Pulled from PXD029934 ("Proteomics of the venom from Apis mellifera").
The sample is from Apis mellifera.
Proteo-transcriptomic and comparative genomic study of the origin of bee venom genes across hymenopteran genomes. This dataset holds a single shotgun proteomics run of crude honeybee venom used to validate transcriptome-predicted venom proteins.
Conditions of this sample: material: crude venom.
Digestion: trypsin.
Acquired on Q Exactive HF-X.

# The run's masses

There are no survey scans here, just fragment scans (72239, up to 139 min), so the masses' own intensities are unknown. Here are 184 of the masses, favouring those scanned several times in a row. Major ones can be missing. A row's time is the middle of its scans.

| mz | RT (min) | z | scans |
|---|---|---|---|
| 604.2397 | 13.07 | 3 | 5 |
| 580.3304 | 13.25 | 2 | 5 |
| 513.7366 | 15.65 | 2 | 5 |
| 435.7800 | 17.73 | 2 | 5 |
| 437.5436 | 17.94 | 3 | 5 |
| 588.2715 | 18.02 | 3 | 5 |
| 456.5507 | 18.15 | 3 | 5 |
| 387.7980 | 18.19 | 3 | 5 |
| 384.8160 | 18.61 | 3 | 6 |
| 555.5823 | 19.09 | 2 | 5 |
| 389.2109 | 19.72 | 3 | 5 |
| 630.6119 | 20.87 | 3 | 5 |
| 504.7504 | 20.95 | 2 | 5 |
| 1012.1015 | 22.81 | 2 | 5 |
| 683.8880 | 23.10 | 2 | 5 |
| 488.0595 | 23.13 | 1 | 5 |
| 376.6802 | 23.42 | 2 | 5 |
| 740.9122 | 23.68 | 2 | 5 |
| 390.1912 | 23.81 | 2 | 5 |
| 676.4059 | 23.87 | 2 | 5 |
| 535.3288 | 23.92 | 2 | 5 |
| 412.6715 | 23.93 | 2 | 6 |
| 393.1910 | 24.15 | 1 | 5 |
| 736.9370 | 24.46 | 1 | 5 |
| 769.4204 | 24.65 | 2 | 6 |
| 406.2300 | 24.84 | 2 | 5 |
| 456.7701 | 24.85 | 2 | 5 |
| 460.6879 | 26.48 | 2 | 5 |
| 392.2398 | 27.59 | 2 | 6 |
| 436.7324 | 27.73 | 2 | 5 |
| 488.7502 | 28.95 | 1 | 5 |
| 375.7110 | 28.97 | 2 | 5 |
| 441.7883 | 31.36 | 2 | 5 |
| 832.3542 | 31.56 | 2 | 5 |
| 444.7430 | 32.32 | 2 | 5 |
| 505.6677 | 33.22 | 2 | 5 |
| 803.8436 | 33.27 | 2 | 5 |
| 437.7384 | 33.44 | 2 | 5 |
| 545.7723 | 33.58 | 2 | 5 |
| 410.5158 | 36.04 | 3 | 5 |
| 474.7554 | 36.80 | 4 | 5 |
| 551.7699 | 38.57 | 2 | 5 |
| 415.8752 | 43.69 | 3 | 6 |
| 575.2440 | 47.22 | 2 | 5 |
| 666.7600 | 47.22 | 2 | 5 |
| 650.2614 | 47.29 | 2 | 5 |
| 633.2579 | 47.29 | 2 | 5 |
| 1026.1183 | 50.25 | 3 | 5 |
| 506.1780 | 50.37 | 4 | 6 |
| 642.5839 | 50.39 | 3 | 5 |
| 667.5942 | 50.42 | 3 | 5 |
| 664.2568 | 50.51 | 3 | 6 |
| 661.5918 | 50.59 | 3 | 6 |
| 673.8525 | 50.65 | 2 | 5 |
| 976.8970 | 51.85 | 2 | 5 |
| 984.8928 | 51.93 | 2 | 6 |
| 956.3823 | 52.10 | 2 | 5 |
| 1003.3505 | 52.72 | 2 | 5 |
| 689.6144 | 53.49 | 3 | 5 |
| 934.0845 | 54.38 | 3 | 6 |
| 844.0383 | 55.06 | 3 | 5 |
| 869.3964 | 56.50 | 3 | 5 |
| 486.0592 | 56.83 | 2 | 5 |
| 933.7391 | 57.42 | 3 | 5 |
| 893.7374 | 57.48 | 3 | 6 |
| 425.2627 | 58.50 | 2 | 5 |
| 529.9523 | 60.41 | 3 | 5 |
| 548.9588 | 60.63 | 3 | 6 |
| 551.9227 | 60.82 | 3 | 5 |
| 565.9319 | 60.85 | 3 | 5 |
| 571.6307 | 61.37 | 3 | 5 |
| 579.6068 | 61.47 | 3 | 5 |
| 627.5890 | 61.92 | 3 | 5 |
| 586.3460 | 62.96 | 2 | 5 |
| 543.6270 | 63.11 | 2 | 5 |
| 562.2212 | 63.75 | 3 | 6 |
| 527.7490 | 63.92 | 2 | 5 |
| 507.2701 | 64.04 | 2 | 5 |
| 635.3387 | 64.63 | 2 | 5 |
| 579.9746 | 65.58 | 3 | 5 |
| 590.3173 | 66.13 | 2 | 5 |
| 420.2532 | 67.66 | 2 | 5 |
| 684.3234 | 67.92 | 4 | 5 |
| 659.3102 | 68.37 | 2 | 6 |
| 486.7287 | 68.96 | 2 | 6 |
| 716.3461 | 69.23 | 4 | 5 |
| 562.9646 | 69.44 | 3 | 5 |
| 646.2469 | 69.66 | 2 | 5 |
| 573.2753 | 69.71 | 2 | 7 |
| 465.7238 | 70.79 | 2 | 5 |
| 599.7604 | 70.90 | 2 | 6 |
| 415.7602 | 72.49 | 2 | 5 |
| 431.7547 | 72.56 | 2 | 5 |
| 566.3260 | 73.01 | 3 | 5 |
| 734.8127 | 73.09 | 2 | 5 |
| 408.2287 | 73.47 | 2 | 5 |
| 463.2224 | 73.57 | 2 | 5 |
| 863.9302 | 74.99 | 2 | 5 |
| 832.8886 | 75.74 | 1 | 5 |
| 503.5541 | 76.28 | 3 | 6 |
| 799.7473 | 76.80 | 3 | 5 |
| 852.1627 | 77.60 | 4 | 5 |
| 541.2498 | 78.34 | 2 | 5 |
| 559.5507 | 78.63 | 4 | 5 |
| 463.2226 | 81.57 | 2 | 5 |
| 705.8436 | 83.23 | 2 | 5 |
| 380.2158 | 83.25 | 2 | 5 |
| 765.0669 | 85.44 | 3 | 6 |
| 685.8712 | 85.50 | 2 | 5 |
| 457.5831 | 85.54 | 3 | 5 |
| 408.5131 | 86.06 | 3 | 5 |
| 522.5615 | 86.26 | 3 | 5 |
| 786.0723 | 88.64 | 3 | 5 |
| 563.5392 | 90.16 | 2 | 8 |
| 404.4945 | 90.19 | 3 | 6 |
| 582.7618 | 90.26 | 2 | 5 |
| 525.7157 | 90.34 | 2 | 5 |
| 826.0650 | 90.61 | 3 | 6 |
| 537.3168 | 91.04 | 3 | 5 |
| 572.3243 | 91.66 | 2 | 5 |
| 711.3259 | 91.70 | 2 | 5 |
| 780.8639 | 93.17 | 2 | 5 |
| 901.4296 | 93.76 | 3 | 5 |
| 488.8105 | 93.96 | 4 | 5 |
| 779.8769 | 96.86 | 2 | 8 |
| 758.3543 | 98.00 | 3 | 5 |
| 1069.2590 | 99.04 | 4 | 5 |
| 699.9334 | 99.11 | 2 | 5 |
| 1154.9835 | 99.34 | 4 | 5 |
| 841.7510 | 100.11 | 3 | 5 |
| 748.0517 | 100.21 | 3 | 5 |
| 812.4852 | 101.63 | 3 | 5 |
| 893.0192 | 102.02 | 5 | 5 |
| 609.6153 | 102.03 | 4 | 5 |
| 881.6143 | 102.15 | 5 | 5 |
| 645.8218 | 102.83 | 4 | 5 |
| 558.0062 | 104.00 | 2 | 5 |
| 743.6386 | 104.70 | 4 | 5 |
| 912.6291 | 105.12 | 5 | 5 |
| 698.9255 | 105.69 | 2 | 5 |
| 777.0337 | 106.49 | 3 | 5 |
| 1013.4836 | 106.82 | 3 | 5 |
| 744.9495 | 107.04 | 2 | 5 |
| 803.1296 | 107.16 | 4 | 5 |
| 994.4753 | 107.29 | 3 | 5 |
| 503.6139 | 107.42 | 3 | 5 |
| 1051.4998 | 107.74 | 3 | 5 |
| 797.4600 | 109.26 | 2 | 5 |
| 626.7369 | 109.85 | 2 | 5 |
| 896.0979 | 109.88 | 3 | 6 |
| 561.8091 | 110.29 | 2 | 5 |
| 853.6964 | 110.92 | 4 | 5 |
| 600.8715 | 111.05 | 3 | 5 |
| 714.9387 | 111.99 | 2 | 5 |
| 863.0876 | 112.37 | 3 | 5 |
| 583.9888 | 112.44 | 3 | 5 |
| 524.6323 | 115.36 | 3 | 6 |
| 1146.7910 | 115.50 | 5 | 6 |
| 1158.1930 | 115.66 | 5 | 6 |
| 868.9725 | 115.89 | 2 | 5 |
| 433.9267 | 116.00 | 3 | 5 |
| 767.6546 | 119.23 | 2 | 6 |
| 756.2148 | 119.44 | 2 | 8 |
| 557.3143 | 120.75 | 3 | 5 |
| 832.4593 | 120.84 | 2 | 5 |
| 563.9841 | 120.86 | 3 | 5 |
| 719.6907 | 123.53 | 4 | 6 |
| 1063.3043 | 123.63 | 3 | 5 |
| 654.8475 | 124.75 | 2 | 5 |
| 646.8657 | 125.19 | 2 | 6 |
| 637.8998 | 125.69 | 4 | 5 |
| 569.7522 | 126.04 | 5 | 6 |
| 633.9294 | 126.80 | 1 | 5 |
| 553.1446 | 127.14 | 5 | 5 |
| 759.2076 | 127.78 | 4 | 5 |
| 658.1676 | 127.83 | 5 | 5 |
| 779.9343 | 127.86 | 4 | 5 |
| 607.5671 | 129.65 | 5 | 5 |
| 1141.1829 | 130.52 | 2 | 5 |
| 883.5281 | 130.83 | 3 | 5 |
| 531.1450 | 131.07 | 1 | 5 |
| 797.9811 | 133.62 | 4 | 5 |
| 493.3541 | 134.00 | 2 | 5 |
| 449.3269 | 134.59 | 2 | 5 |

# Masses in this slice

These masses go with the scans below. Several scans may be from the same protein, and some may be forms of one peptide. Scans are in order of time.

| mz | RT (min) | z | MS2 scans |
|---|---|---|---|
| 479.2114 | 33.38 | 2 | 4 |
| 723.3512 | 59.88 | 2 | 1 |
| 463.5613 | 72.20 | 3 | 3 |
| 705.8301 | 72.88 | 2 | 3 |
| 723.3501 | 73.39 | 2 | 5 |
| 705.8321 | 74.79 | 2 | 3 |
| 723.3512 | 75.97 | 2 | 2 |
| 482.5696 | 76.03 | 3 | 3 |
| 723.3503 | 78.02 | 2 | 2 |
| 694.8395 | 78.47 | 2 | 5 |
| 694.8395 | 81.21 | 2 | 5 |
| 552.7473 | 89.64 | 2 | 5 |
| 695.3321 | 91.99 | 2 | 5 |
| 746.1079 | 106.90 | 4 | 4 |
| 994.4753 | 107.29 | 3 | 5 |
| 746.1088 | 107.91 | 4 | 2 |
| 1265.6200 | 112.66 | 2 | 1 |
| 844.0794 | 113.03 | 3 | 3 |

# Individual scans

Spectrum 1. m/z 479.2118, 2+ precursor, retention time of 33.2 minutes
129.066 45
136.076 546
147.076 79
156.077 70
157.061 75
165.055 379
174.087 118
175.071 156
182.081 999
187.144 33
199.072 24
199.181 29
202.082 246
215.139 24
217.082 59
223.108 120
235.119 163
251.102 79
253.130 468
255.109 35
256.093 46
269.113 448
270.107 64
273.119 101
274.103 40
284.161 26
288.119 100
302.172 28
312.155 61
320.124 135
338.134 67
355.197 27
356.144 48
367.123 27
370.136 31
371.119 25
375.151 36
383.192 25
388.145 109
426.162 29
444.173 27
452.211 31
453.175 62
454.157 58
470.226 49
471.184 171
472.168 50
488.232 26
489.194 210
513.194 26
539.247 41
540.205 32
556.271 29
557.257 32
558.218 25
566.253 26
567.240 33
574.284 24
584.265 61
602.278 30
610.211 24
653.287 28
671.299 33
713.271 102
What each peak is: 182.081 = y1 | 269.113 = y2 | 356.144 = y3 | 202.082 = b2 | 273.119 = b3 | 388.145 = b4 | 489.194 = b5 | 602.278 = b6 | 251.102 = y2-H2O | 338.134 = y3-H2O | 255.109 = b3-H2O | 256.093 = b3-NH3 | 370.136 = b4-H2O | 371.119 = b4-NH3 | 471.184 = b5-H2O | 472.168 = b5-NH3 | 584.265 = b6-H2O | 671.299 = b7-H2O | 174.087 = a2 | 574.284 = a6 | 147.076 = SS-CO internal | 157.061 = SS-H2O internal | 175.071 = SS internal | 187.144 = TI-CO internal | 199.072 = DT-H2O internal | 215.139 = TI internal | 217.082 = DT internal | 270.107 = ADT-H2O internal | 274.103 = SAD internal | 284.161 = TIS-H2O internal | 288.119 = ADT internal | 302.172 = TIS internal | 375.151 = SADT internal | 136.076 = imm. Y
Suggested sequence: NSADTISSY
Certainty: 99%

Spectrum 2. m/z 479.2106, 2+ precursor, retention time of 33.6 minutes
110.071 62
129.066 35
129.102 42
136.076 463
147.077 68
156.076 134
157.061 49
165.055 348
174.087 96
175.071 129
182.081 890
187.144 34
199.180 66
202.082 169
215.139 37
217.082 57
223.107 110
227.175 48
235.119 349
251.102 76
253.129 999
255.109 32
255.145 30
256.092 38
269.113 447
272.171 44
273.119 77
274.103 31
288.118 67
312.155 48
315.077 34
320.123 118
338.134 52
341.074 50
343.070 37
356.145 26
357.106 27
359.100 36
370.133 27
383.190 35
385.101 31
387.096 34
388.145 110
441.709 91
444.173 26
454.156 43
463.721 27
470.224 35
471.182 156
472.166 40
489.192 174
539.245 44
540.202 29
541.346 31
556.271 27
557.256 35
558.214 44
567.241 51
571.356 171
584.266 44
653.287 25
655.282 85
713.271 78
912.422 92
The same precursor as scan 1 and at about the same time. Recurring here: that scan's b2, b3, b4, b5, y1, y2 and y3.
What each peak is: 182.081 = y1 | 269.113 = y2 | 356.145 = y3 | 202.082 = b2 | 273.119 = b3 | 388.145 = b4 | 489.192 = b5 | 251.102 = y2-H2O | 338.134 = y3-H2O | 255.109 = b3-H2O | 256.092 = b3-NH3 | 370.133 = b4-H2O | 471.182 = b5-H2O | 472.166 = b5-NH3 | 584.266 = b6-H2O | 174.087 = a2 | 147.077 = SS-CO internal | 157.061 = SS-H2O internal | 175.071 = SS internal | 187.144 = TI-CO internal | 215.139 = TI internal | 217.082 = DT internal | 274.103 = SAD internal | 288.118 = ADT internal | 136.076 = imm. Y
Suggested sequence: NSADTISSY
Certainty: 99%

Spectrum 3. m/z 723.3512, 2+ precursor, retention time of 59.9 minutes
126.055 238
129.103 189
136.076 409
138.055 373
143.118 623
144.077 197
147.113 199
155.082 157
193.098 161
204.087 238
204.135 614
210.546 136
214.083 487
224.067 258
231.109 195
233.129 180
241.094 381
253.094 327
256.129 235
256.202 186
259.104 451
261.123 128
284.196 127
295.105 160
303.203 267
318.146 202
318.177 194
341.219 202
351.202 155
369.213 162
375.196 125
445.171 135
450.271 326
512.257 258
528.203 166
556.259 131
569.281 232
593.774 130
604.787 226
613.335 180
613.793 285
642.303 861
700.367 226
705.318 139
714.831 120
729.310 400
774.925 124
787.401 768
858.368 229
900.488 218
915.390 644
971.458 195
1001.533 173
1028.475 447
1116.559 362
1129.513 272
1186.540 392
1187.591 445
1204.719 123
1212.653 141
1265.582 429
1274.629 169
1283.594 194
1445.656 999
What each peak is: 147.113 = y1 | 204.135 = y2 | 303.203 = y3 | 450.271 = y4 | 613.335 = y5 | 700.367 = y6 | 787.401 = y7 | 900.488 = y8 | 1001.533 = y9 | 1116.559 = y10 | 1187.591 = y11 | 1274.629 = y12 | 259.104 = b2 | 445.171 = b4 | 129.103 = y1-H2O | 241.094 = b2-H2O | 528.203 = b5-H2O | 729.310 = b7-NH3 | 144.077 = a1 | 231.109 = a2 | 714.831 = prec-NH3^2+ | 136.076 = imm. Y
Suggested sequence: [+57.0215]-NSADTISSYFVGK
Certainty: 85%
Not ruled out: something else [15%]

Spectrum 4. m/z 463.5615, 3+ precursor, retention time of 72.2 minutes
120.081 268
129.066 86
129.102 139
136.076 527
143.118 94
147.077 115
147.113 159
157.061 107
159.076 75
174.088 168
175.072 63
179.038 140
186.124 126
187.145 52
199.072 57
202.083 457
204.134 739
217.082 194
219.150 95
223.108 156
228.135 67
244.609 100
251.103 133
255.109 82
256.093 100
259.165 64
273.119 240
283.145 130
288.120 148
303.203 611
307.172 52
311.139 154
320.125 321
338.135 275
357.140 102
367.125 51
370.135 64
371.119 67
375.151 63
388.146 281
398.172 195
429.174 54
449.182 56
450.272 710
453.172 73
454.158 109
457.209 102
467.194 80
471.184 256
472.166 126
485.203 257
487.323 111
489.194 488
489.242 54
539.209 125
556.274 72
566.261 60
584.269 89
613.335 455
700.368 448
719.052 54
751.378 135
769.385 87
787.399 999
Against scan 3, the neutral mass is about 57.03 Da lighter. The peaks in common include that scan's y1, y2, y3, y4, y5, y6 and y7. Shifted by that mass: scan 3's b2 to 202.083, b4 to 388.146.
What each peak is: 147.113 = y1 | 204.134 = y2 | 303.203 = y3 | 450.272 = y4 | 613.335 = y5 | 307.172 = y5^2+ | 700.368 = y6 | 787.399 = y7 | 202.083 = b2 | 273.119 = b3 | 388.146 = b4 | 489.194 = b5 | 129.102 = y1-H2O | 186.124 = y2-H2O | 769.385 = y7-H2O | 255.109 = b3-H2O | 256.093 = b3-NH3 | 370.135 = b4-H2O | 371.119 = b4-NH3 | 471.184 = b5-H2O | 472.166 = b5-NH3 | 584.269 = b6-H2O | 174.088 = a2 | 147.077 = SS-CO internal | 157.061 = SS-H2O internal | 159.076 = SA internal | 175.072 = SS internal | 199.072 = DT-H2O internal | 217.082 = DT internal | 223.108 = SY-CO internal | 251.103 = SY internal | 283.145 = YF-CO internal | 288.120 = ADT internal | 311.139 = YF internal | 320.125 = SSY-H2O internal | 338.135 = SSY internal | 375.151 = SADT internal | 398.172 = SYF internal | 485.203 = SSYF internal | 120.081 = imm. F | 136.076 = imm. Y
Suggested sequence: NSADTISSYFVGK
Certainty: 99%

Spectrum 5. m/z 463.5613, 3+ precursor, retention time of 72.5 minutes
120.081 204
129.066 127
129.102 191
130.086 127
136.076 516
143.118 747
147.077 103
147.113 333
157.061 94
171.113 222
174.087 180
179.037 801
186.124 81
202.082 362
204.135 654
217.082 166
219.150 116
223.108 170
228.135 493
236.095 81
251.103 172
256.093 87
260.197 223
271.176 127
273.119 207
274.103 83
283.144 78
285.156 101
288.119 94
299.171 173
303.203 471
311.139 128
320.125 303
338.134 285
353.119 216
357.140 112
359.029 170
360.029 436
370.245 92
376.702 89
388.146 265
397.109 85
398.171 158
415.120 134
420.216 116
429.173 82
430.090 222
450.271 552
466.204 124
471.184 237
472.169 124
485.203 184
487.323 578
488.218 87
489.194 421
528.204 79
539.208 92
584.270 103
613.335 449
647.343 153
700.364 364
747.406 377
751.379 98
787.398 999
Same precursor as scan 4 and at about the same time. The peaks in common include scan 4's b5, y1, y2, y3, y4, y5, y6 and y7.
What each peak is: 147.113 = y1 | 204.135 = y2 | 303.203 = y3 | 450.271 = y4 | 613.335 = y5 | 700.364 = y6 | 787.398 = y7 | 202.082 = b2 | 273.119 = b3 | 388.146 = b4 | 489.194 = b5 | 129.102 = y1-H2O | 130.086 = y1-NH3 | 186.124 = y2-H2O | 256.093 = b3-NH3 | 471.184 = b5-H2O | 472.169 = b5-NH3 | 584.270 = b6-H2O | 174.087 = a2 | 217.082 = DT internal | 223.108 = SY-CO internal | 251.103 = SY internal | 274.103 = SAD internal | 283.144 = YF-CO internal | 288.119 = ADT internal | 311.139 = YF internal | 320.125 = SSY-H2O internal | 338.134 = SSY internal | 398.171 = SYF internal | 485.203 = SSYF internal | 120.081 = imm. F | 136.076 = imm. Y
Suggested sequence: NSADTISSYFVGK
Certainty: 99%

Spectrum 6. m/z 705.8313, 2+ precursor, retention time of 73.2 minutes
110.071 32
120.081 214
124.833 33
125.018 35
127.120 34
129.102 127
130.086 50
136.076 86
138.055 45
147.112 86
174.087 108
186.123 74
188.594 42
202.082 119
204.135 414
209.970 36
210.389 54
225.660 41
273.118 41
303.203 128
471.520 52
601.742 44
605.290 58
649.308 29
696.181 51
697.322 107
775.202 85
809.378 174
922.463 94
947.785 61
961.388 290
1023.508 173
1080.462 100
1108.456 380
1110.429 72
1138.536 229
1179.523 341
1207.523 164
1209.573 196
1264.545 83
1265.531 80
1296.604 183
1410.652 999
What each peak is: no ion series assigned
Suggested sequence: no confident match

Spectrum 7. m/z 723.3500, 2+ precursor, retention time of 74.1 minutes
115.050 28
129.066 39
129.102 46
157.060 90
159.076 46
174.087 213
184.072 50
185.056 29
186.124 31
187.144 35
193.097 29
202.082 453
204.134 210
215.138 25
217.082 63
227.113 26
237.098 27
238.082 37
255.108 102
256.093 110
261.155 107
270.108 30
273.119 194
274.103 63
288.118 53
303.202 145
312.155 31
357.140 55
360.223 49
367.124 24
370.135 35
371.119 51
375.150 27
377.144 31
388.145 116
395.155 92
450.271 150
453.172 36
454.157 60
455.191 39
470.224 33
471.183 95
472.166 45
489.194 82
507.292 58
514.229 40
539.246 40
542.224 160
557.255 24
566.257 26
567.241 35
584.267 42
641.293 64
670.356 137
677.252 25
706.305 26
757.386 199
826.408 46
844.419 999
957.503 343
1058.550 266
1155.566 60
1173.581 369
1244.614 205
What each peak is: no ion series assigned
Suggested sequence: not identified

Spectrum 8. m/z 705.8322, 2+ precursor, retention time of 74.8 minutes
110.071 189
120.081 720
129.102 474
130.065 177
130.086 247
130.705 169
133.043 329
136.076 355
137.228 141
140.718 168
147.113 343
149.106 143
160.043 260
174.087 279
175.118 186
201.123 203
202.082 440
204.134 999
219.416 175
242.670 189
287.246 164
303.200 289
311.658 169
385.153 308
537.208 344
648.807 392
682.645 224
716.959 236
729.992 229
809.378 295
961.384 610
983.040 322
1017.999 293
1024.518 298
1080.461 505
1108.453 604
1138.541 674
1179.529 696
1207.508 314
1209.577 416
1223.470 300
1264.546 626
Compared with scan 4, this peptide measures about 21.99 Da heavier. Shared peaks include scan 4's b2, y1, y2 and y3.
What each peak is: 147.113 = y1 | 204.134 = y2 | 303.200 = y3 | 1138.541 = y10 | 1209.577 = y11 | 648.807 = y12^2+ | 202.082 = b2 | 961.384 = b9 | 1108.453 = b10 | 1207.508 = b11 | 1264.546 = b12 | 129.102 = y1-H2O | 130.086 = y1-NH3 | 174.087 = a2 | 1080.461 = a10 | 1179.529 = a11 | 201.123 = IS internal | 120.081 = imm. F | 136.076 = imm. Y
Suggested sequence: NSADTISSYFVGK and a sodium ion in place of a proton (+21.982 Da), position not fixed by the fragments
Certainty: 90%

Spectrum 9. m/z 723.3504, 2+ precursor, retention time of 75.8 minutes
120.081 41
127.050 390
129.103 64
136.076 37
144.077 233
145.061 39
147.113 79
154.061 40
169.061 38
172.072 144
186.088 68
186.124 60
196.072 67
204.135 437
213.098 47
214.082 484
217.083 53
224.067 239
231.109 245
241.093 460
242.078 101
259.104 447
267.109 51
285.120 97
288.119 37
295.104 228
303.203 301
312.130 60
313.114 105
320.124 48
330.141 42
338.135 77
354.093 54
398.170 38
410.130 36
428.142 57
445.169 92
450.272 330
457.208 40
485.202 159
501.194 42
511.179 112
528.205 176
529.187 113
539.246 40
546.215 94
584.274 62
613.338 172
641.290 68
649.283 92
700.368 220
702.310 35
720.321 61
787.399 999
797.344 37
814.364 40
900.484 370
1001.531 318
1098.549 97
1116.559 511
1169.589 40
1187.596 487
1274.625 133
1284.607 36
Same precursor as scan 3, but 16 min later. The peaks in common include that scan's y5, y6, y7, y8, y9, y10, y11 and y12.
What each peak is: 147.113 = y1 | 204.135 = y2 | 303.203 = y3 | 450.272 = y4 | 613.338 = y5 | 700.368 = y6 | 787.399 = y7 | 900.484 = y8 | 1001.531 = y9 | 1116.559 = y10 | 1187.596 = y11 | 1274.625 = y12 | 172.072 = b1 | 259.104 = b2 | 330.141 = b3 | 445.169 = b4 | 546.215 = b5 | 129.103 = y1-H2O | 186.124 = y2-H2O | 1098.549 = y10-H2O | 1169.589 = y11-H2O | 241.093 = b2-H2O | 242.078 = b2-NH3 | 312.130 = b3-H2O | 313.114 = b3-NH3 | 428.142 = b4-NH3 | 528.205 = b5-H2O | 529.187 = b5-NH3 | 641.290 = b6-H2O | 144.077 = a1 | 231.109 = a2 | 217.083 = DT internal | 288.119 = ADT internal | 320.124 = SSY-H2O internal | 338.135 = SSY internal | 398.170 = SYF internal | 485.202 = SSYF internal | 120.081 = imm. F | 136.076 = imm. Y
Suggested sequence: [+57.0215]-NSADTISSYFVGK
Certainty: 70%
Not ruled out: something else [30%]

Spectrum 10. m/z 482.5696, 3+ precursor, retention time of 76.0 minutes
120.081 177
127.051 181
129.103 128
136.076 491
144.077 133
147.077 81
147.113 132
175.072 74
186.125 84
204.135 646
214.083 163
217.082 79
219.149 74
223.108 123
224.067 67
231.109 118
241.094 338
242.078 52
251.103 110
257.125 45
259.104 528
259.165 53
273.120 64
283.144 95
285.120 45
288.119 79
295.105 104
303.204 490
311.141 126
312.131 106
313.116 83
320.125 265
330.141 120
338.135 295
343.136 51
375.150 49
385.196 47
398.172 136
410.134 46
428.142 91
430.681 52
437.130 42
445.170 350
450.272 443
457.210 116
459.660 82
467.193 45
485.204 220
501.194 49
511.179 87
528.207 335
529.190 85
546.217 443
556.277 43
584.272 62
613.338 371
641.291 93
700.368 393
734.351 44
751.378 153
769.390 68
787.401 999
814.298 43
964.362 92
Same neutral mass as scan 3, at another charge, but 16 min later. The peaks in common include that scan's b4, y1, y2, y3, y4, y5, y6 and y7.
What each peak is: 147.113 = y1 | 204.135 = y2 | 303.204 = y3 | 450.272 = y4 | 613.338 = y5 | 700.368 = y6 | 787.401 = y7 | 259.104 = b2 | 330.141 = b3 | 445.170 = b4 | 546.217 = b5 | 129.103 = y1-H2O | 186.125 = y2-H2O | 769.390 = y7-H2O | 385.196 = y7-H2O^2+ | 241.094 = b2-H2O | 242.078 = b2-NH3 | 312.131 = b3-H2O | 313.116 = b3-NH3 | 428.142 = b4-NH3 | 528.207 = b5-H2O | 529.190 = b5-NH3 | 641.291 = b6-H2O | 144.077 = a1 | 231.109 = a2 | 147.077 = SS-CO internal | 175.072 = SS internal | 217.082 = DT internal | 223.108 = SY-CO internal | 251.103 = SY internal | 283.144 = YF-CO internal | 288.119 = ADT internal | 311.141 = YF internal | 320.125 = SSY-H2O internal | 338.135 = SSY internal | 375.150 = SADT internal | 398.172 = SYF internal | 485.204 = SSYF internal | 120.081 = imm. F | 136.076 = imm. Y
Suggested sequence: [+57.0215]-NSADTISSYFVGK
Certainty: 75%
Not ruled out: something else [25%]

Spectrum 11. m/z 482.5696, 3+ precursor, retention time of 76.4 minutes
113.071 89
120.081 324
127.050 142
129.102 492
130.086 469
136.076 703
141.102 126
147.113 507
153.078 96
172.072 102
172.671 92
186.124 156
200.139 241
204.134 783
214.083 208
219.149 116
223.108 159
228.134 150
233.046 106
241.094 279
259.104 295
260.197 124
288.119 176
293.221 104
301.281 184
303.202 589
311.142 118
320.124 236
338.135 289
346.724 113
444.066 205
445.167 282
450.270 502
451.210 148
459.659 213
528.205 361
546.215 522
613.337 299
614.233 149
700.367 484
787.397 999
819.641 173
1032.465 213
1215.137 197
Same neutral mass as scan 3, in a different charge state, but 17 min later. Recurring here: that scan's b4, y1, y2, y3, y4, y5, y6 and y7.
What each peak is: 147.113 = y1 | 204.134 = y2 | 303.202 = y3 | 450.270 = y4 | 613.337 = y5 | 700.367 = y6 | 787.397 = y7 | 172.072 = b1 | 259.104 = b2 | 445.167 = b4 | 546.215 = b5 | 129.102 = y1-H2O | 130.086 = y1-NH3 | 186.124 = y2-H2O | 241.094 = b2-H2O | 528.205 = b5-H2O | 288.119 = ADT internal | 320.124 = SSY-H2O internal | 338.135 = SSY internal | 120.081 = imm. F | 136.076 = imm. Y
Suggested sequence: [+57.0215]-NSADTISSYFVGK
Certainty: 90%

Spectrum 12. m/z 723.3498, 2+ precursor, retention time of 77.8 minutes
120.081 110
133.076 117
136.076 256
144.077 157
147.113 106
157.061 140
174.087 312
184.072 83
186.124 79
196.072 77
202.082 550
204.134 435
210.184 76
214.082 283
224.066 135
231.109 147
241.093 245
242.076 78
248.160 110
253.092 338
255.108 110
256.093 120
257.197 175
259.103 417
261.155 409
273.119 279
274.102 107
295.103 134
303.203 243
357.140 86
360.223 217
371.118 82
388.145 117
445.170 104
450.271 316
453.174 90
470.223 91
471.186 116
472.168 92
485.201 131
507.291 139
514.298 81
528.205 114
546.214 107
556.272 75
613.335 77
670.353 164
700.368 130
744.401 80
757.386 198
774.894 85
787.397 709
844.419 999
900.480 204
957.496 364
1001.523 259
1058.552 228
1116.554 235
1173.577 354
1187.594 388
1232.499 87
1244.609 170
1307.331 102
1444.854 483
What each peak is: 204.134 = y1 | 261.155 = y2 | 360.223 = y3 | 507.291 = y4 | 670.353 = y5 | 757.386 = y6 | 844.419 = y7 | 957.496 = y8 | 1058.552 = y9 | 1173.577 = y10 | 1244.609 = y11 | 202.082 = b2 | 273.119 = b3 | 388.145 = b4 | 186.124 = y1-H2O | 184.072 = b2-H2O | 255.108 = b3-H2O | 256.093 = b3-NH3 | 371.118 = b4-NH3 | 471.186 = b5-H2O | 472.168 = b5-NH3 | 174.087 = a2 | 274.102 = SAD internal | 485.201 = SSYF internal | 120.081 = imm. F | 136.076 = imm. Y
Suggested sequence: NSADTISSYFVGK[+57.0215]
Certainty: 35%
Not ruled out: NSAD[+57.0215]TISSYFVGK [20%]; something else [45%]
The peaks do not settle the modification site.

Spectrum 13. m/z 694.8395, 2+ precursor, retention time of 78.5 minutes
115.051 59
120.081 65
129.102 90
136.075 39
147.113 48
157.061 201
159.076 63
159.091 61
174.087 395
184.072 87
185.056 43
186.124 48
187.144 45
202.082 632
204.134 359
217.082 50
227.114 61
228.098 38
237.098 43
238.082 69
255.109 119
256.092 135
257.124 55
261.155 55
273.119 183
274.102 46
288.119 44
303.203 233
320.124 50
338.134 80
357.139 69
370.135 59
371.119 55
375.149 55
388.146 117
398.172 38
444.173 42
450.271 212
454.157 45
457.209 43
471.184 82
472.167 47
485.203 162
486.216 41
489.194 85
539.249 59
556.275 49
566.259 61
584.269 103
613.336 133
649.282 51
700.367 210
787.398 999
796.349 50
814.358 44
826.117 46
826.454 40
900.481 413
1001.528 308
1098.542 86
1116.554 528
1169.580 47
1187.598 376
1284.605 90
Same neutral mass as scan 4, at another charge, but 6 min later. The peaks in common include scan 4's b5, y1, y2, y3, y4, y5, y6 and y7.
What each peak is: 147.113 = y1 | 204.134 = y2 | 303.203 = y3 | 450.271 = y4 | 613.336 = y5 | 700.367 = y6 | 787.398 = y7 | 900.481 = y8 | 1001.528 = y9 | 1116.554 = y10 | 1187.598 = y11 | 202.082 = b2 | 273.119 = b3 | 388.146 = b4 | 489.194 = b5 | 129.102 = y1-H2O | 186.124 = y2-H2O | 1098.542 = y10-H2O | 1169.580 = y11-H2O | 184.072 = b2-H2O | 185.056 = b2-NH3 | 255.109 = b3-H2O | 256.092 = b3-NH3 | 370.135 = b4-H2O | 371.119 = b4-NH3 | 471.184 = b5-H2O | 472.167 = b5-NH3 | 584.269 = b6-H2O | 174.087 = a2 | 159.076 = SA internal | 217.082 = DT internal | 274.102 = SAD internal | 288.119 = ADT internal | 320.124 = SSY-H2O internal | 338.134 = SSY internal | 375.149 = SADT internal | 398.172 = SYF internal | 485.203 = SSYF internal | 120.081 = imm. F | 136.075 = imm. Y
Suggested sequence: NSADTISSYFVGK
Certainty: 99%

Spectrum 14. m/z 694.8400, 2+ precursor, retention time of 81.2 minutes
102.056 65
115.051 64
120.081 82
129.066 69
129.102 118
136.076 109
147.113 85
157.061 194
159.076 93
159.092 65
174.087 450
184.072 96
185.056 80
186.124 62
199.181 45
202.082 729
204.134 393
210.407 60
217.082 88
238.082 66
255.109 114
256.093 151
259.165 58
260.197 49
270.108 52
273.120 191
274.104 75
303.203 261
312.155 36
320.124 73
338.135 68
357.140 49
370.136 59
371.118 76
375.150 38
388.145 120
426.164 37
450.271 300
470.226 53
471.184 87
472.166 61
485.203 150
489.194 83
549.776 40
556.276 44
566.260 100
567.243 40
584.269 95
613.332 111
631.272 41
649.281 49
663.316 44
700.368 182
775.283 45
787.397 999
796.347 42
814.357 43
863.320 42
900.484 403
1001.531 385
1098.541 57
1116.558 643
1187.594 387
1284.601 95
Same precursor as scan 13, but 3 min later. The peaks in common include scan 13's y4, y5, y6, y7, y8, y9, y10 and y11.
What each peak is: 147.113 = y1 | 204.134 = y2 | 303.203 = y3 | 450.271 = y4 | 613.332 = y5 | 700.368 = y6 | 787.397 = y7 | 900.484 = y8 | 1001.531 = y9 | 1116.558 = y10 | 1187.594 = y11 | 202.082 = b2 | 273.120 = b3 | 388.145 = b4 | 489.194 = b5 | 129.102 = y1-H2O | 186.124 = y2-H2O | 1098.541 = y10-H2O | 549.776 = y10-H2O^2+ | 184.072 = b2-H2O | 185.056 = b2-NH3 | 255.109 = b3-H2O | 256.093 = b3-NH3 | 370.136 = b4-H2O | 371.118 = b4-NH3 | 471.184 = b5-H2O | 472.166 = b5-NH3 | 584.269 = b6-H2O | 174.087 = a2 | 159.076 = SA internal | 217.082 = DT internal | 274.104 = SAD internal | 320.124 = SSY-H2O internal | 338.135 = SSY internal | 375.150 = SADT internal | 485.203 = SSYF internal | 120.081 = imm. F | 136.076 = imm. Y
Suggested sequence: NSADTISSYFVGK
Certainty: 99%

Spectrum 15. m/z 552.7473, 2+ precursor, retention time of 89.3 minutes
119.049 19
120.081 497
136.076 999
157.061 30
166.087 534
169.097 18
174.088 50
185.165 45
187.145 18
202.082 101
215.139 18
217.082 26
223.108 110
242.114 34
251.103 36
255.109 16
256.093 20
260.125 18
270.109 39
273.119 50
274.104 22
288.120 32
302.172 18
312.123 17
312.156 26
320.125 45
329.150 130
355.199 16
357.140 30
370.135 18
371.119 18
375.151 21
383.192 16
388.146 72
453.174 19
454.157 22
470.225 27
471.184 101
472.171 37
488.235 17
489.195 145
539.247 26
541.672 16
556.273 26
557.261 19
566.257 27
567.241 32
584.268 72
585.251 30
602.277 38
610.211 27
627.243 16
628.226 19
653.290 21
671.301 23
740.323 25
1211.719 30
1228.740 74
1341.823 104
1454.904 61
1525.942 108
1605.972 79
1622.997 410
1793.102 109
Against scan 1, this peptide measures about 147.07 Da heavier. The peaks in common include scan 1's b2, b3, b4, b5 and b6. Moved by the same mass: scan 1's y1 to 329.150 (y2 here).
What each peak is: 166.087 = y1 | 329.150 = y2 | 202.082 = b2 | 273.119 = b3 | 388.146 = b4 | 489.195 = b5 | 602.277 = b6 | 255.109 = b3-H2O | 256.093 = b3-NH3 | 370.135 = b4-H2O | 371.119 = b4-NH3 | 471.184 = b5-H2O | 472.171 = b5-NH3 | 584.268 = b6-H2O | 585.251 = b6-NH3 | 671.301 = b7-H2O | 174.088 = a2 | 187.145 = TI-CO internal | 215.139 = TI internal | 217.082 = DT internal | 223.108 = SY-CO internal | 251.103 = SY internal | 270.109 = ADT-H2O internal | 274.104 = SAD internal | 288.120 = ADT internal | 302.172 = TIS internal | 375.151 = SADT internal | 120.081 = imm. F | 136.076 = imm. Y
Suggested sequence: NSADTISSYF
Certainty: 99%

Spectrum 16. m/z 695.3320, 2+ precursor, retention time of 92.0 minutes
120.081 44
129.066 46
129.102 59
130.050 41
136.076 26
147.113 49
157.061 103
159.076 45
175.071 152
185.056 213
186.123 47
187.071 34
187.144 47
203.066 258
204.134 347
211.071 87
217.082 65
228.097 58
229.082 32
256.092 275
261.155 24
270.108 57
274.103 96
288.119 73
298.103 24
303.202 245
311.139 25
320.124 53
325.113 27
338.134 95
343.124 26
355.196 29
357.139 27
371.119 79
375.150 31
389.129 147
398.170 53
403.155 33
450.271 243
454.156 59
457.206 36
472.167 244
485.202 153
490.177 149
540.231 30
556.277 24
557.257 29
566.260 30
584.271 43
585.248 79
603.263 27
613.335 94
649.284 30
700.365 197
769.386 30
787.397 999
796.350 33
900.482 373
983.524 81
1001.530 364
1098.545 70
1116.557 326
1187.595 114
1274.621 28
Relative to scan 14, the neutral mass is about 0.98 Da heavier. Shared peaks include that scan's y4, y5, y6, y7, y8, y9, y10 and y11. Shifted by that mass: scan 14's b2 to 203.066, b3 to 274.103, b4 to 389.129, b5 to 490.177.
What each peak is: 147.113 = y1 | 204.134 = y2 | 303.202 = y3 | 450.271 = y4 | 613.335 = y5 | 700.365 = y6 | 787.397 = y7 | 900.482 = y8 | 1001.530 = y9 | 1116.557 = y10 | 1187.595 = y11 | 1274.621 = y12 | 203.066 = b2 | 274.103 = b3 | 389.129 = b4 | 490.177 = b5 | 603.263 = b6 | 129.102 = y1-H2O | 186.123 = y2-H2O | 769.386 = y7-H2O | 983.524 = y9-H2O | 1098.545 = y10-H2O | 185.056 = b2-H2O | 256.092 = b3-H2O | 371.119 = b4-H2O | 472.167 = b5-H2O | 585.248 = b6-H2O | 175.071 = a2 | 159.076 = SA internal | 187.071 = AD internal | 217.082 = DT internal | 270.108 = ADT-H2O internal | 288.119 = ADT internal | 311.139 = YF internal | 320.124 = SSY-H2O internal | 338.134 = SSY internal | 375.150 = SADT internal | 398.170 = SYF internal | 485.202 = SSYF internal | 120.081 = imm. F | 136.076 = imm. Y
Suggested sequence: N[+0.9840]SADTISSYFVGK
Certainty: 99%

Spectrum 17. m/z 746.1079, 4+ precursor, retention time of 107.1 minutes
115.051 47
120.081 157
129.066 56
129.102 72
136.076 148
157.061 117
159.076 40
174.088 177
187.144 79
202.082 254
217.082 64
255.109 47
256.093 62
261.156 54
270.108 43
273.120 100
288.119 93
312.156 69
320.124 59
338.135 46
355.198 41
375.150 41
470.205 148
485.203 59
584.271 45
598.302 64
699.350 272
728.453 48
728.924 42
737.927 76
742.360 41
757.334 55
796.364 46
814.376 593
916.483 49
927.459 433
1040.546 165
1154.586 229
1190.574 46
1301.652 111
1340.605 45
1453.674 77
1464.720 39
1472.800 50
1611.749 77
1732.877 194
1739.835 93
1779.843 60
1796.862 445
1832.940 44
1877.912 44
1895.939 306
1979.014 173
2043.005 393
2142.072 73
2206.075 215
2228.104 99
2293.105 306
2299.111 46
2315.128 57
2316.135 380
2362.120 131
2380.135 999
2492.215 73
Relative to scan 14, this peptide measures about 1592.74 Da heavier. The peaks in common include scan 14's b2 and b3. Moved by the same mass: scan 14's y1 to 1739.835 (y13 here), y2 to 1796.862 (y14 here), y3 to 1895.939 (y15 here), y4 to 2043.005 (y16 here), y5 to 2206.075 (y17 here).
What each peak is: 470.205 = y3 | 598.302 = y4 | 699.350 = y5 | 814.376 = y6 | 927.459 = y7 | 1040.546 = y8 | 1154.586 = y9 | 1301.652 = y10 | 1464.720 = y11 | 1611.749 = y12 | 1739.835 = y13 | 1796.862 = y14 | 1895.939 = y15 | 2043.005 = y16 | 2206.075 = y17 | 2293.105 = y18 | 2380.135 = y19 | 1190.574 = y19^2+ | 202.082 = b2 | 273.120 = b3 | 129.102 = y1-H2O | 796.364 = y6-H2O | 1732.877 = y14-CH4SO | 1779.843 = y14-NH3 | 1979.014 = y16-CH4SO | 2142.072 = y17-CH4SO | 2316.135 = y19-CH4SO | 2362.120 = y19-H2O | 255.109 = b3-H2O | 256.093 = b3-NH3 | 584.271 = b6-H2O | 174.088 = a2 | 159.076 = SA internal | 217.082 = DT internal | 270.108 = ADT-H2O internal | 288.119 = ADT internal | 320.124 = SSY-H2O internal | 338.135 = SSY internal | 375.150 = SADT internal | 485.203 = SSYF internal | 120.081 = imm. F | 136.076 = imm. Y
Suggested sequence: NSADTISSYFVGKM[+15.9949]YFNLIDTKC[+57.0215]YK
Certainty: 99%

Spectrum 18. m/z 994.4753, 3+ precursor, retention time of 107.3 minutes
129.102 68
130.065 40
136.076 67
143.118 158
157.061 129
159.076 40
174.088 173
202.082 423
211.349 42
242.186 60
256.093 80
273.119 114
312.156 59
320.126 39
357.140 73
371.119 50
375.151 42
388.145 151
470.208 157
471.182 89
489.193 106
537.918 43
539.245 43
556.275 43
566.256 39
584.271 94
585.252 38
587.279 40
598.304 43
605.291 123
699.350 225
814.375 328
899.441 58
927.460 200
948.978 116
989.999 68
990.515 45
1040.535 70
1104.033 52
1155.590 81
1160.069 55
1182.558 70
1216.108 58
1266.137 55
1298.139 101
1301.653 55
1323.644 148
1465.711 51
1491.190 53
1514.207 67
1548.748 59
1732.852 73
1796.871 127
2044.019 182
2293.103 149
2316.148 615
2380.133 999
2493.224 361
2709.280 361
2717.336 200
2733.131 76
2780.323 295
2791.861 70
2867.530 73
Same neutral mass as scan 17, in a different charge state and at about the same time. The peaks in common include that scan's y5, y6, y7, y8, y10, y14, y18 and y19.
What each peak is: 470.208 = y3 | 598.304 = y4 | 699.350 = y5 | 814.375 = y6 | 927.460 = y7 | 1040.535 = y8 | 1301.653 = y10 | 1796.871 = y14 | 2293.103 = y18 | 2380.133 = y19 | 2493.224 = y20 | 2709.280 = y22 | 2780.323 = y23 | 202.082 = b2 | 273.119 = b3 | 388.145 = b4 | 489.193 = b5 | 129.102 = y1-H2O | 2316.148 = y19-CH4SO | 256.093 = b3-NH3 | 371.119 = b4-NH3 | 471.182 = b5-H2O | 584.271 = b6-H2O | 585.252 = b6-NH3 | 174.088 = a2 | 159.076 = SA internal | 375.151 = SADT internal | 136.076 = imm. Y
Suggested sequence: NSADTISSYFVGKM[+15.9949]YFNLIDTKC[+57.0215]YK
Certainty: 99%

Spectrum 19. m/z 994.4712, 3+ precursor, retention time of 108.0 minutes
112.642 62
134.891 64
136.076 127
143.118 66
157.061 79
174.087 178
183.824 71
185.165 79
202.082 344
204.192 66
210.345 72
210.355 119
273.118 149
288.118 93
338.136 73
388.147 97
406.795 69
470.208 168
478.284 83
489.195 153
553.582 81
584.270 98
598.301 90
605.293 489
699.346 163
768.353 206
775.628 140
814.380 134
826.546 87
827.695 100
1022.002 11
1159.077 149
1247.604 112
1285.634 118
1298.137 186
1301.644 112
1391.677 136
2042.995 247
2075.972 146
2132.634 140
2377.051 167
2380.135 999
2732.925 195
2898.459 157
The same neutral mass as scan 17, in a different charge state. Shared peaks include that scan's b3, y3, y4, y5, y6, y10, y16 and y19.
What each peak is: 470.208 = y3 | 598.301 = y4 | 699.346 = y5 | 814.380 = y6 | 1301.644 = y10 | 2042.995 = y16 | 1022.002 = y16^2+ | 2380.135 = y19 | 202.082 = b2 | 273.118 = b3 | 388.147 = b4 | 489.195 = b5 | 584.270 = b6-H2O | 1247.604 = b22-H2O^2+ | 174.087 = a2 | 288.118 = ADT internal | 338.136 = SSY internal | 136.076 = imm. Y
Suggested sequence: NSADTISSYFVGKM[+15.9949]YFNLIDTKC[+57.0215]YK
Certainty: 90%

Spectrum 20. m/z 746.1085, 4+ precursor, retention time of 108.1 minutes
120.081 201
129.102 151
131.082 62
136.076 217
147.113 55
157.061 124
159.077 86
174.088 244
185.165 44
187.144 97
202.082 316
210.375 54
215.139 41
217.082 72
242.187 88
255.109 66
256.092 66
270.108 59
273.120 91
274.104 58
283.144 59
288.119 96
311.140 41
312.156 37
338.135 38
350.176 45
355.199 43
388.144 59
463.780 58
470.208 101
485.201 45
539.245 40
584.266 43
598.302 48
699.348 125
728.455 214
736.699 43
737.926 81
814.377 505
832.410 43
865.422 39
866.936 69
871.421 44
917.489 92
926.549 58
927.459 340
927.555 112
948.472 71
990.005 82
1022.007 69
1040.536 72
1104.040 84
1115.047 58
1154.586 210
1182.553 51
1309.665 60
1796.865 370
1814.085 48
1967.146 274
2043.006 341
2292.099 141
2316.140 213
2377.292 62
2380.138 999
Same neutral mass as scan 18, at another charge. The peaks in common include that scan's y3, y4, y5, y6, y7, y8, y14 and y19.
What each peak is: 147.113 = y1 | 470.208 = y3 | 598.302 = y4 | 699.348 = y5 | 350.176 = y5^2+ | 814.377 = y6 | 927.459 = y7 | 1040.536 = y8 | 1154.586 = y9 | 1796.865 = y14 | 948.472 = y15^2+ | 2043.006 = y16 | 1022.007 = y16^2+ | 2380.138 = y19 | 865.422 = y21^3+ | 202.082 = b2 | 273.120 = b3 | 388.144 = b4 | 129.102 = y1-H2O | 990.005 = y16-CH4SO^2+ | 2316.140 = y19-CH4SO | 255.109 = b3-H2O | 256.092 = b3-NH3 | 584.266 = b6-H2O | 174.088 = a2 | 131.082 = SA-CO internal | 159.077 = SA internal | 187.144 = TI-CO internal | 215.139 = TI internal | 217.082 = DT internal | 270.108 = ADT-H2O internal | 274.104 = SAD internal | 283.144 = YF-CO internal | 288.119 = ADT internal | 311.140 = YF internal | 338.135 = SSY internal | 485.201 = SSYF internal | 120.081 = imm. F | 136.076 = imm. Y
Suggested sequence: NSADTISSYFVGKM[+15.9949]YFNLIDTKC[+57.0215]YK
Certainty: 99%

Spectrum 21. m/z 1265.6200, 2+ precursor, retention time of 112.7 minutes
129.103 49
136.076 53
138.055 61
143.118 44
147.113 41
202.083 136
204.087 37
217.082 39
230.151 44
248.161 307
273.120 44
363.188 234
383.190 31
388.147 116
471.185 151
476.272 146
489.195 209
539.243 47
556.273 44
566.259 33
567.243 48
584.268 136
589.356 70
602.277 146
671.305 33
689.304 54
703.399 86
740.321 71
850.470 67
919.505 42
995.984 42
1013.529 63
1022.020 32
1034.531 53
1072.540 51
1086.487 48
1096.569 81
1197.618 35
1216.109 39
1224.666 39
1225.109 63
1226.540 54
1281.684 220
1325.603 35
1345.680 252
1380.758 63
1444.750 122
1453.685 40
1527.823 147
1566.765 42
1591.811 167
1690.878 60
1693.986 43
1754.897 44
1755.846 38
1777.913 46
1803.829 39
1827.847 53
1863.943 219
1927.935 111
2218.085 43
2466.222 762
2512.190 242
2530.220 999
Compared with scan 19, this peptide measures about 451.17 Da lighter. Shared peaks include scan 19's b2, b3, b4 and b5. Shifted by that mass: that scan's y10 to 850.470 (y7 here), y16 to 1591.811 (y13 here).
What each peak is: 147.113 = y1 | 248.161 = y2 | 363.188 = y3 | 476.272 = y4 | 589.356 = y5 | 703.399 = y6 | 850.470 = y7 | 1013.529 = y8 | 1345.680 = y11 | 1444.750 = y12 | 1591.811 = y13 | 1754.897 = y14 | 202.083 = b2 | 273.120 = b3 | 388.147 = b4 | 489.195 = b5 | 602.277 = b6 | 689.304 = b7 | 129.103 = y1-H2O | 230.151 = y2-H2O | 1096.569 = y9-CH4SO | 1224.666 = y10-CH4SO | 1281.684 = y11-CH4SO | 1380.758 = y12-CH4SO | 1527.823 = y13-CH4SO | 1690.878 = y14-CH4SO | 1777.913 = y15-CH4SO | 471.185 = b5-H2O | 584.268 = b6-H2O | 671.305 = b7-H2O | 2530.220 = prec | 217.082 = DT internal | 136.076 = imm. Y
Suggested sequence: NSADTISSYFVGKM[+15.9949]YFNLIDTK
Certainty: 99%

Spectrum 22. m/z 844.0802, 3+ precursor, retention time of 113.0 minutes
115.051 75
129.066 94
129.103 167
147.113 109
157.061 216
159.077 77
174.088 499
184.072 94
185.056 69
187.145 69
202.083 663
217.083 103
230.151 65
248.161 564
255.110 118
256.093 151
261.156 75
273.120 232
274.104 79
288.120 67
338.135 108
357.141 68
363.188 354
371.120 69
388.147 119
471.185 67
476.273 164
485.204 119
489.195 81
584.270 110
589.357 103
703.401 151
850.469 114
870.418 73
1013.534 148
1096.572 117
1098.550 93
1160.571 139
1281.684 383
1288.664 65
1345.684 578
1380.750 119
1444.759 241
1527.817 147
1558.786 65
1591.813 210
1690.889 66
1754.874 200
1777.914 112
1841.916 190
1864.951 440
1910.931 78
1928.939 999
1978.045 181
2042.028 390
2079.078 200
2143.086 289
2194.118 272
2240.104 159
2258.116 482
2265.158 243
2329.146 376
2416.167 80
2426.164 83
The same neutral mass as scan 21, in a different charge state and at about the same time. Recurring here: scan 21's y5, y6, y7, y8, y11, y12, y13 and y14.
What each peak is: 147.113 = y1 | 248.161 = y2 | 363.188 = y3 | 476.273 = y4 | 589.357 = y5 | 703.401 = y6 | 850.469 = y7 | 1013.534 = y8 | 1160.571 = y9 | 1288.664 = y10 | 1345.684 = y11 | 1444.759 = y12 | 1591.813 = y13 | 1754.874 = y14 | 1841.916 = y15 | 1928.939 = y16 | 2042.028 = y17 | 2143.086 = y18 | 2258.116 = y19 | 2329.146 = y20 | 2416.167 = y21 | 202.083 = b2 | 273.120 = b3 | 388.147 = b4 | 489.195 = b5 | 129.103 = y1-H2O | 230.151 = y2-H2O | 1096.572 = y9-CH4SO | 1281.684 = y11-CH4SO | 1380.750 = y12-CH4SO | 1527.817 = y13-CH4SO | 1690.889 = y14-CH4SO | 1777.914 = y15-CH4SO | 1864.951 = y16-CH4SO | 1910.931 = y16-H2O | 1978.045 = y17-CH4SO | 2079.078 = y18-CH4SO | 2194.118 = y19-CH4SO | 2240.104 = y19-H2O | 2265.158 = y20-CH4SO | 184.072 = b2-H2O | 185.056 = b2-NH3 | 255.110 = b3-H2O | 256.093 = b3-NH3 | 371.120 = b4-NH3 | 471.185 = b5-H2O | 584.270 = b6-H2O | 174.088 = a2 | 159.077 = SA internal | 217.083 = DT internal | 274.104 = SAD internal | 288.120 = ADT internal | 338.135 = SSY internal | 485.204 = SSYF internal
Suggested sequence: NSADTISSYFVGKM[+15.9949]YFNLIDTK
Certainty: 99%

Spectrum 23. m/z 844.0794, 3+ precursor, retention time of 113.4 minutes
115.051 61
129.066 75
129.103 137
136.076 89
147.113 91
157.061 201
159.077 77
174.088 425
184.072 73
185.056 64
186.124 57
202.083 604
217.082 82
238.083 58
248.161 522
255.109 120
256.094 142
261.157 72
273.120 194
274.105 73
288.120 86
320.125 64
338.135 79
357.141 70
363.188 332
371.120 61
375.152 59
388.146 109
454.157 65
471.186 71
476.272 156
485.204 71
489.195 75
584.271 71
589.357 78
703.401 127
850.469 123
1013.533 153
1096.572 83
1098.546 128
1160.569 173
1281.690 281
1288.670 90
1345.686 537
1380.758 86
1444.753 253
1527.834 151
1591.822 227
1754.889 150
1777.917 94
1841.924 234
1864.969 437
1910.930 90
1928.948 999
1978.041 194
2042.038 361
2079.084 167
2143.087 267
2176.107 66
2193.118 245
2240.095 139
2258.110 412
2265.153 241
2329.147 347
The same precursor as scan 22 and at about the same time. Recurring here: scan 22's y13, y14, y15, y16, y17, y18, y19 and y20.
What each peak is: 147.113 = y1 | 248.161 = y2 | 363.188 = y3 | 476.272 = y4 | 589.357 = y5 | 703.401 = y6 | 850.469 = y7 | 1013.533 = y8 | 1160.569 = y9 | 1288.670 = y10 | 1345.686 = y11 | 1444.753 = y12 | 1591.822 = y13 | 1754.889 = y14 | 1841.924 = y15 | 1928.948 = y16 | 2042.038 = y17 | 2143.087 = y18 | 2258.110 = y19 | 2329.147 = y20 | 202.083 = b2 | 273.120 = b3 | 388.146 = b4 | 489.195 = b5 | 129.103 = y1-H2O | 1096.572 = y9-CH4SO | 1281.690 = y11-CH4SO | 1380.758 = y12-CH4SO | 1527.834 = y13-CH4SO | 1777.917 = y15-CH4SO | 1910.930 = y16-H2O | 1978.041 = y17-CH4SO | 2079.084 = y18-CH4SO | 2240.095 = y19-H2O | 2265.153 = y20-CH4SO | 184.072 = b2-H2O | 185.056 = b2-NH3 | 255.109 = b3-H2O | 256.094 = b3-NH3 | 371.120 = b4-NH3 | 471.186 = b5-H2O | 584.271 = b6-H2O | 174.088 = a2 | 159.077 = SA internal | 186.124 = GK internal | 217.082 = DT internal | 274.105 = SAD internal | 288.120 = ADT internal | 320.125 = SSY-H2O internal | 338.135 = SSY internal | 375.152 = SADT internal | 485.204 = SSYF internal | 136.076 = imm. Y
Suggested sequence: NSADTISSYFVGKM[+15.9949]YFNLIDTK
Certainty: 99%

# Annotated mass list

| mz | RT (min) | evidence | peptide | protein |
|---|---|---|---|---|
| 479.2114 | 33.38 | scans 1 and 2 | NSADTISSY | Phospholipase A2 (P00630) |
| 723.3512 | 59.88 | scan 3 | [+57.0215]-NSADTISSYFVGK | Phospholipase A2 (P00630) |
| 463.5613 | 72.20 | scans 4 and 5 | NSADTISSYFVGK | Phospholipase A2 (P00630) |
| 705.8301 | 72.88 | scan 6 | unknown | - |
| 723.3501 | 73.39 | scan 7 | unknown | - |
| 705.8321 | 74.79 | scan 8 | NSADTISSYFVGK and a sodium ion in place of a proton (+21.982 Da), position not fixed by the fragments | Phospholipase A2 (P00630) |
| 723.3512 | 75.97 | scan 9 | [+57.0215]-NSADTISSYFVGK (uncertain) | Phospholipase A2 (P00630), if the peptide is right |
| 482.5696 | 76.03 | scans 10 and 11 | [+57.0215]-NSADTISSYFVGK | Phospholipase A2 (P00630) |
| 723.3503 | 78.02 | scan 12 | NSADTISSYFVGK[+57.0215] (only a guess) | Phospholipase A2 (P00630), if the peptide is right |
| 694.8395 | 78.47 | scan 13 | NSADTISSYFVGK | Phospholipase A2 (P00630) |
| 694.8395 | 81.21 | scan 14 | NSADTISSYFVGK | Phospholipase A2 (P00630) |
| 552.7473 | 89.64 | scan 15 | NSADTISSYF | Phospholipase A2 (P00630) |
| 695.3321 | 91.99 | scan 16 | N[+0.9840]SADTISSYFVGK | Phospholipase A2 (P00630) |
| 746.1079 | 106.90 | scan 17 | NSADTISSYFVGKM[+15.9949]YFNLIDTKC[+57.0215]YK | Phospholipase A2 (P00630) |
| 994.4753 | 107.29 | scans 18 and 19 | NSADTISSYFVGKM[+15.9949]YFNLIDTKC[+57.0215]YK | Phospholipase A2 (P00630) |
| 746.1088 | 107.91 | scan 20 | NSADTISSYFVGKM[+15.9949]YFNLIDTKC[+57.0215]YK | Phospholipase A2 (P00630) |
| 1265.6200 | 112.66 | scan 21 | NSADTISSYFVGKM[+15.9949]YFNLIDTK | Phospholipase A2 (P00630) |
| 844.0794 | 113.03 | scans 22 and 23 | NSADTISSYFVGKM[+15.9949]YFNLIDTK | Phospholipase A2 (P00630) |

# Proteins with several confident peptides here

- Scans 1, 2, 3, 4, 5, 8, 11, 13, 14, 15, 16, 17, 18, 19, 20, 21, 22 and 23: 5 peptides of Phospholipase A2 (P00630). These scans cover residues 106-130 of its 167 residues. Scans 9, 10 and 12 may belong here too.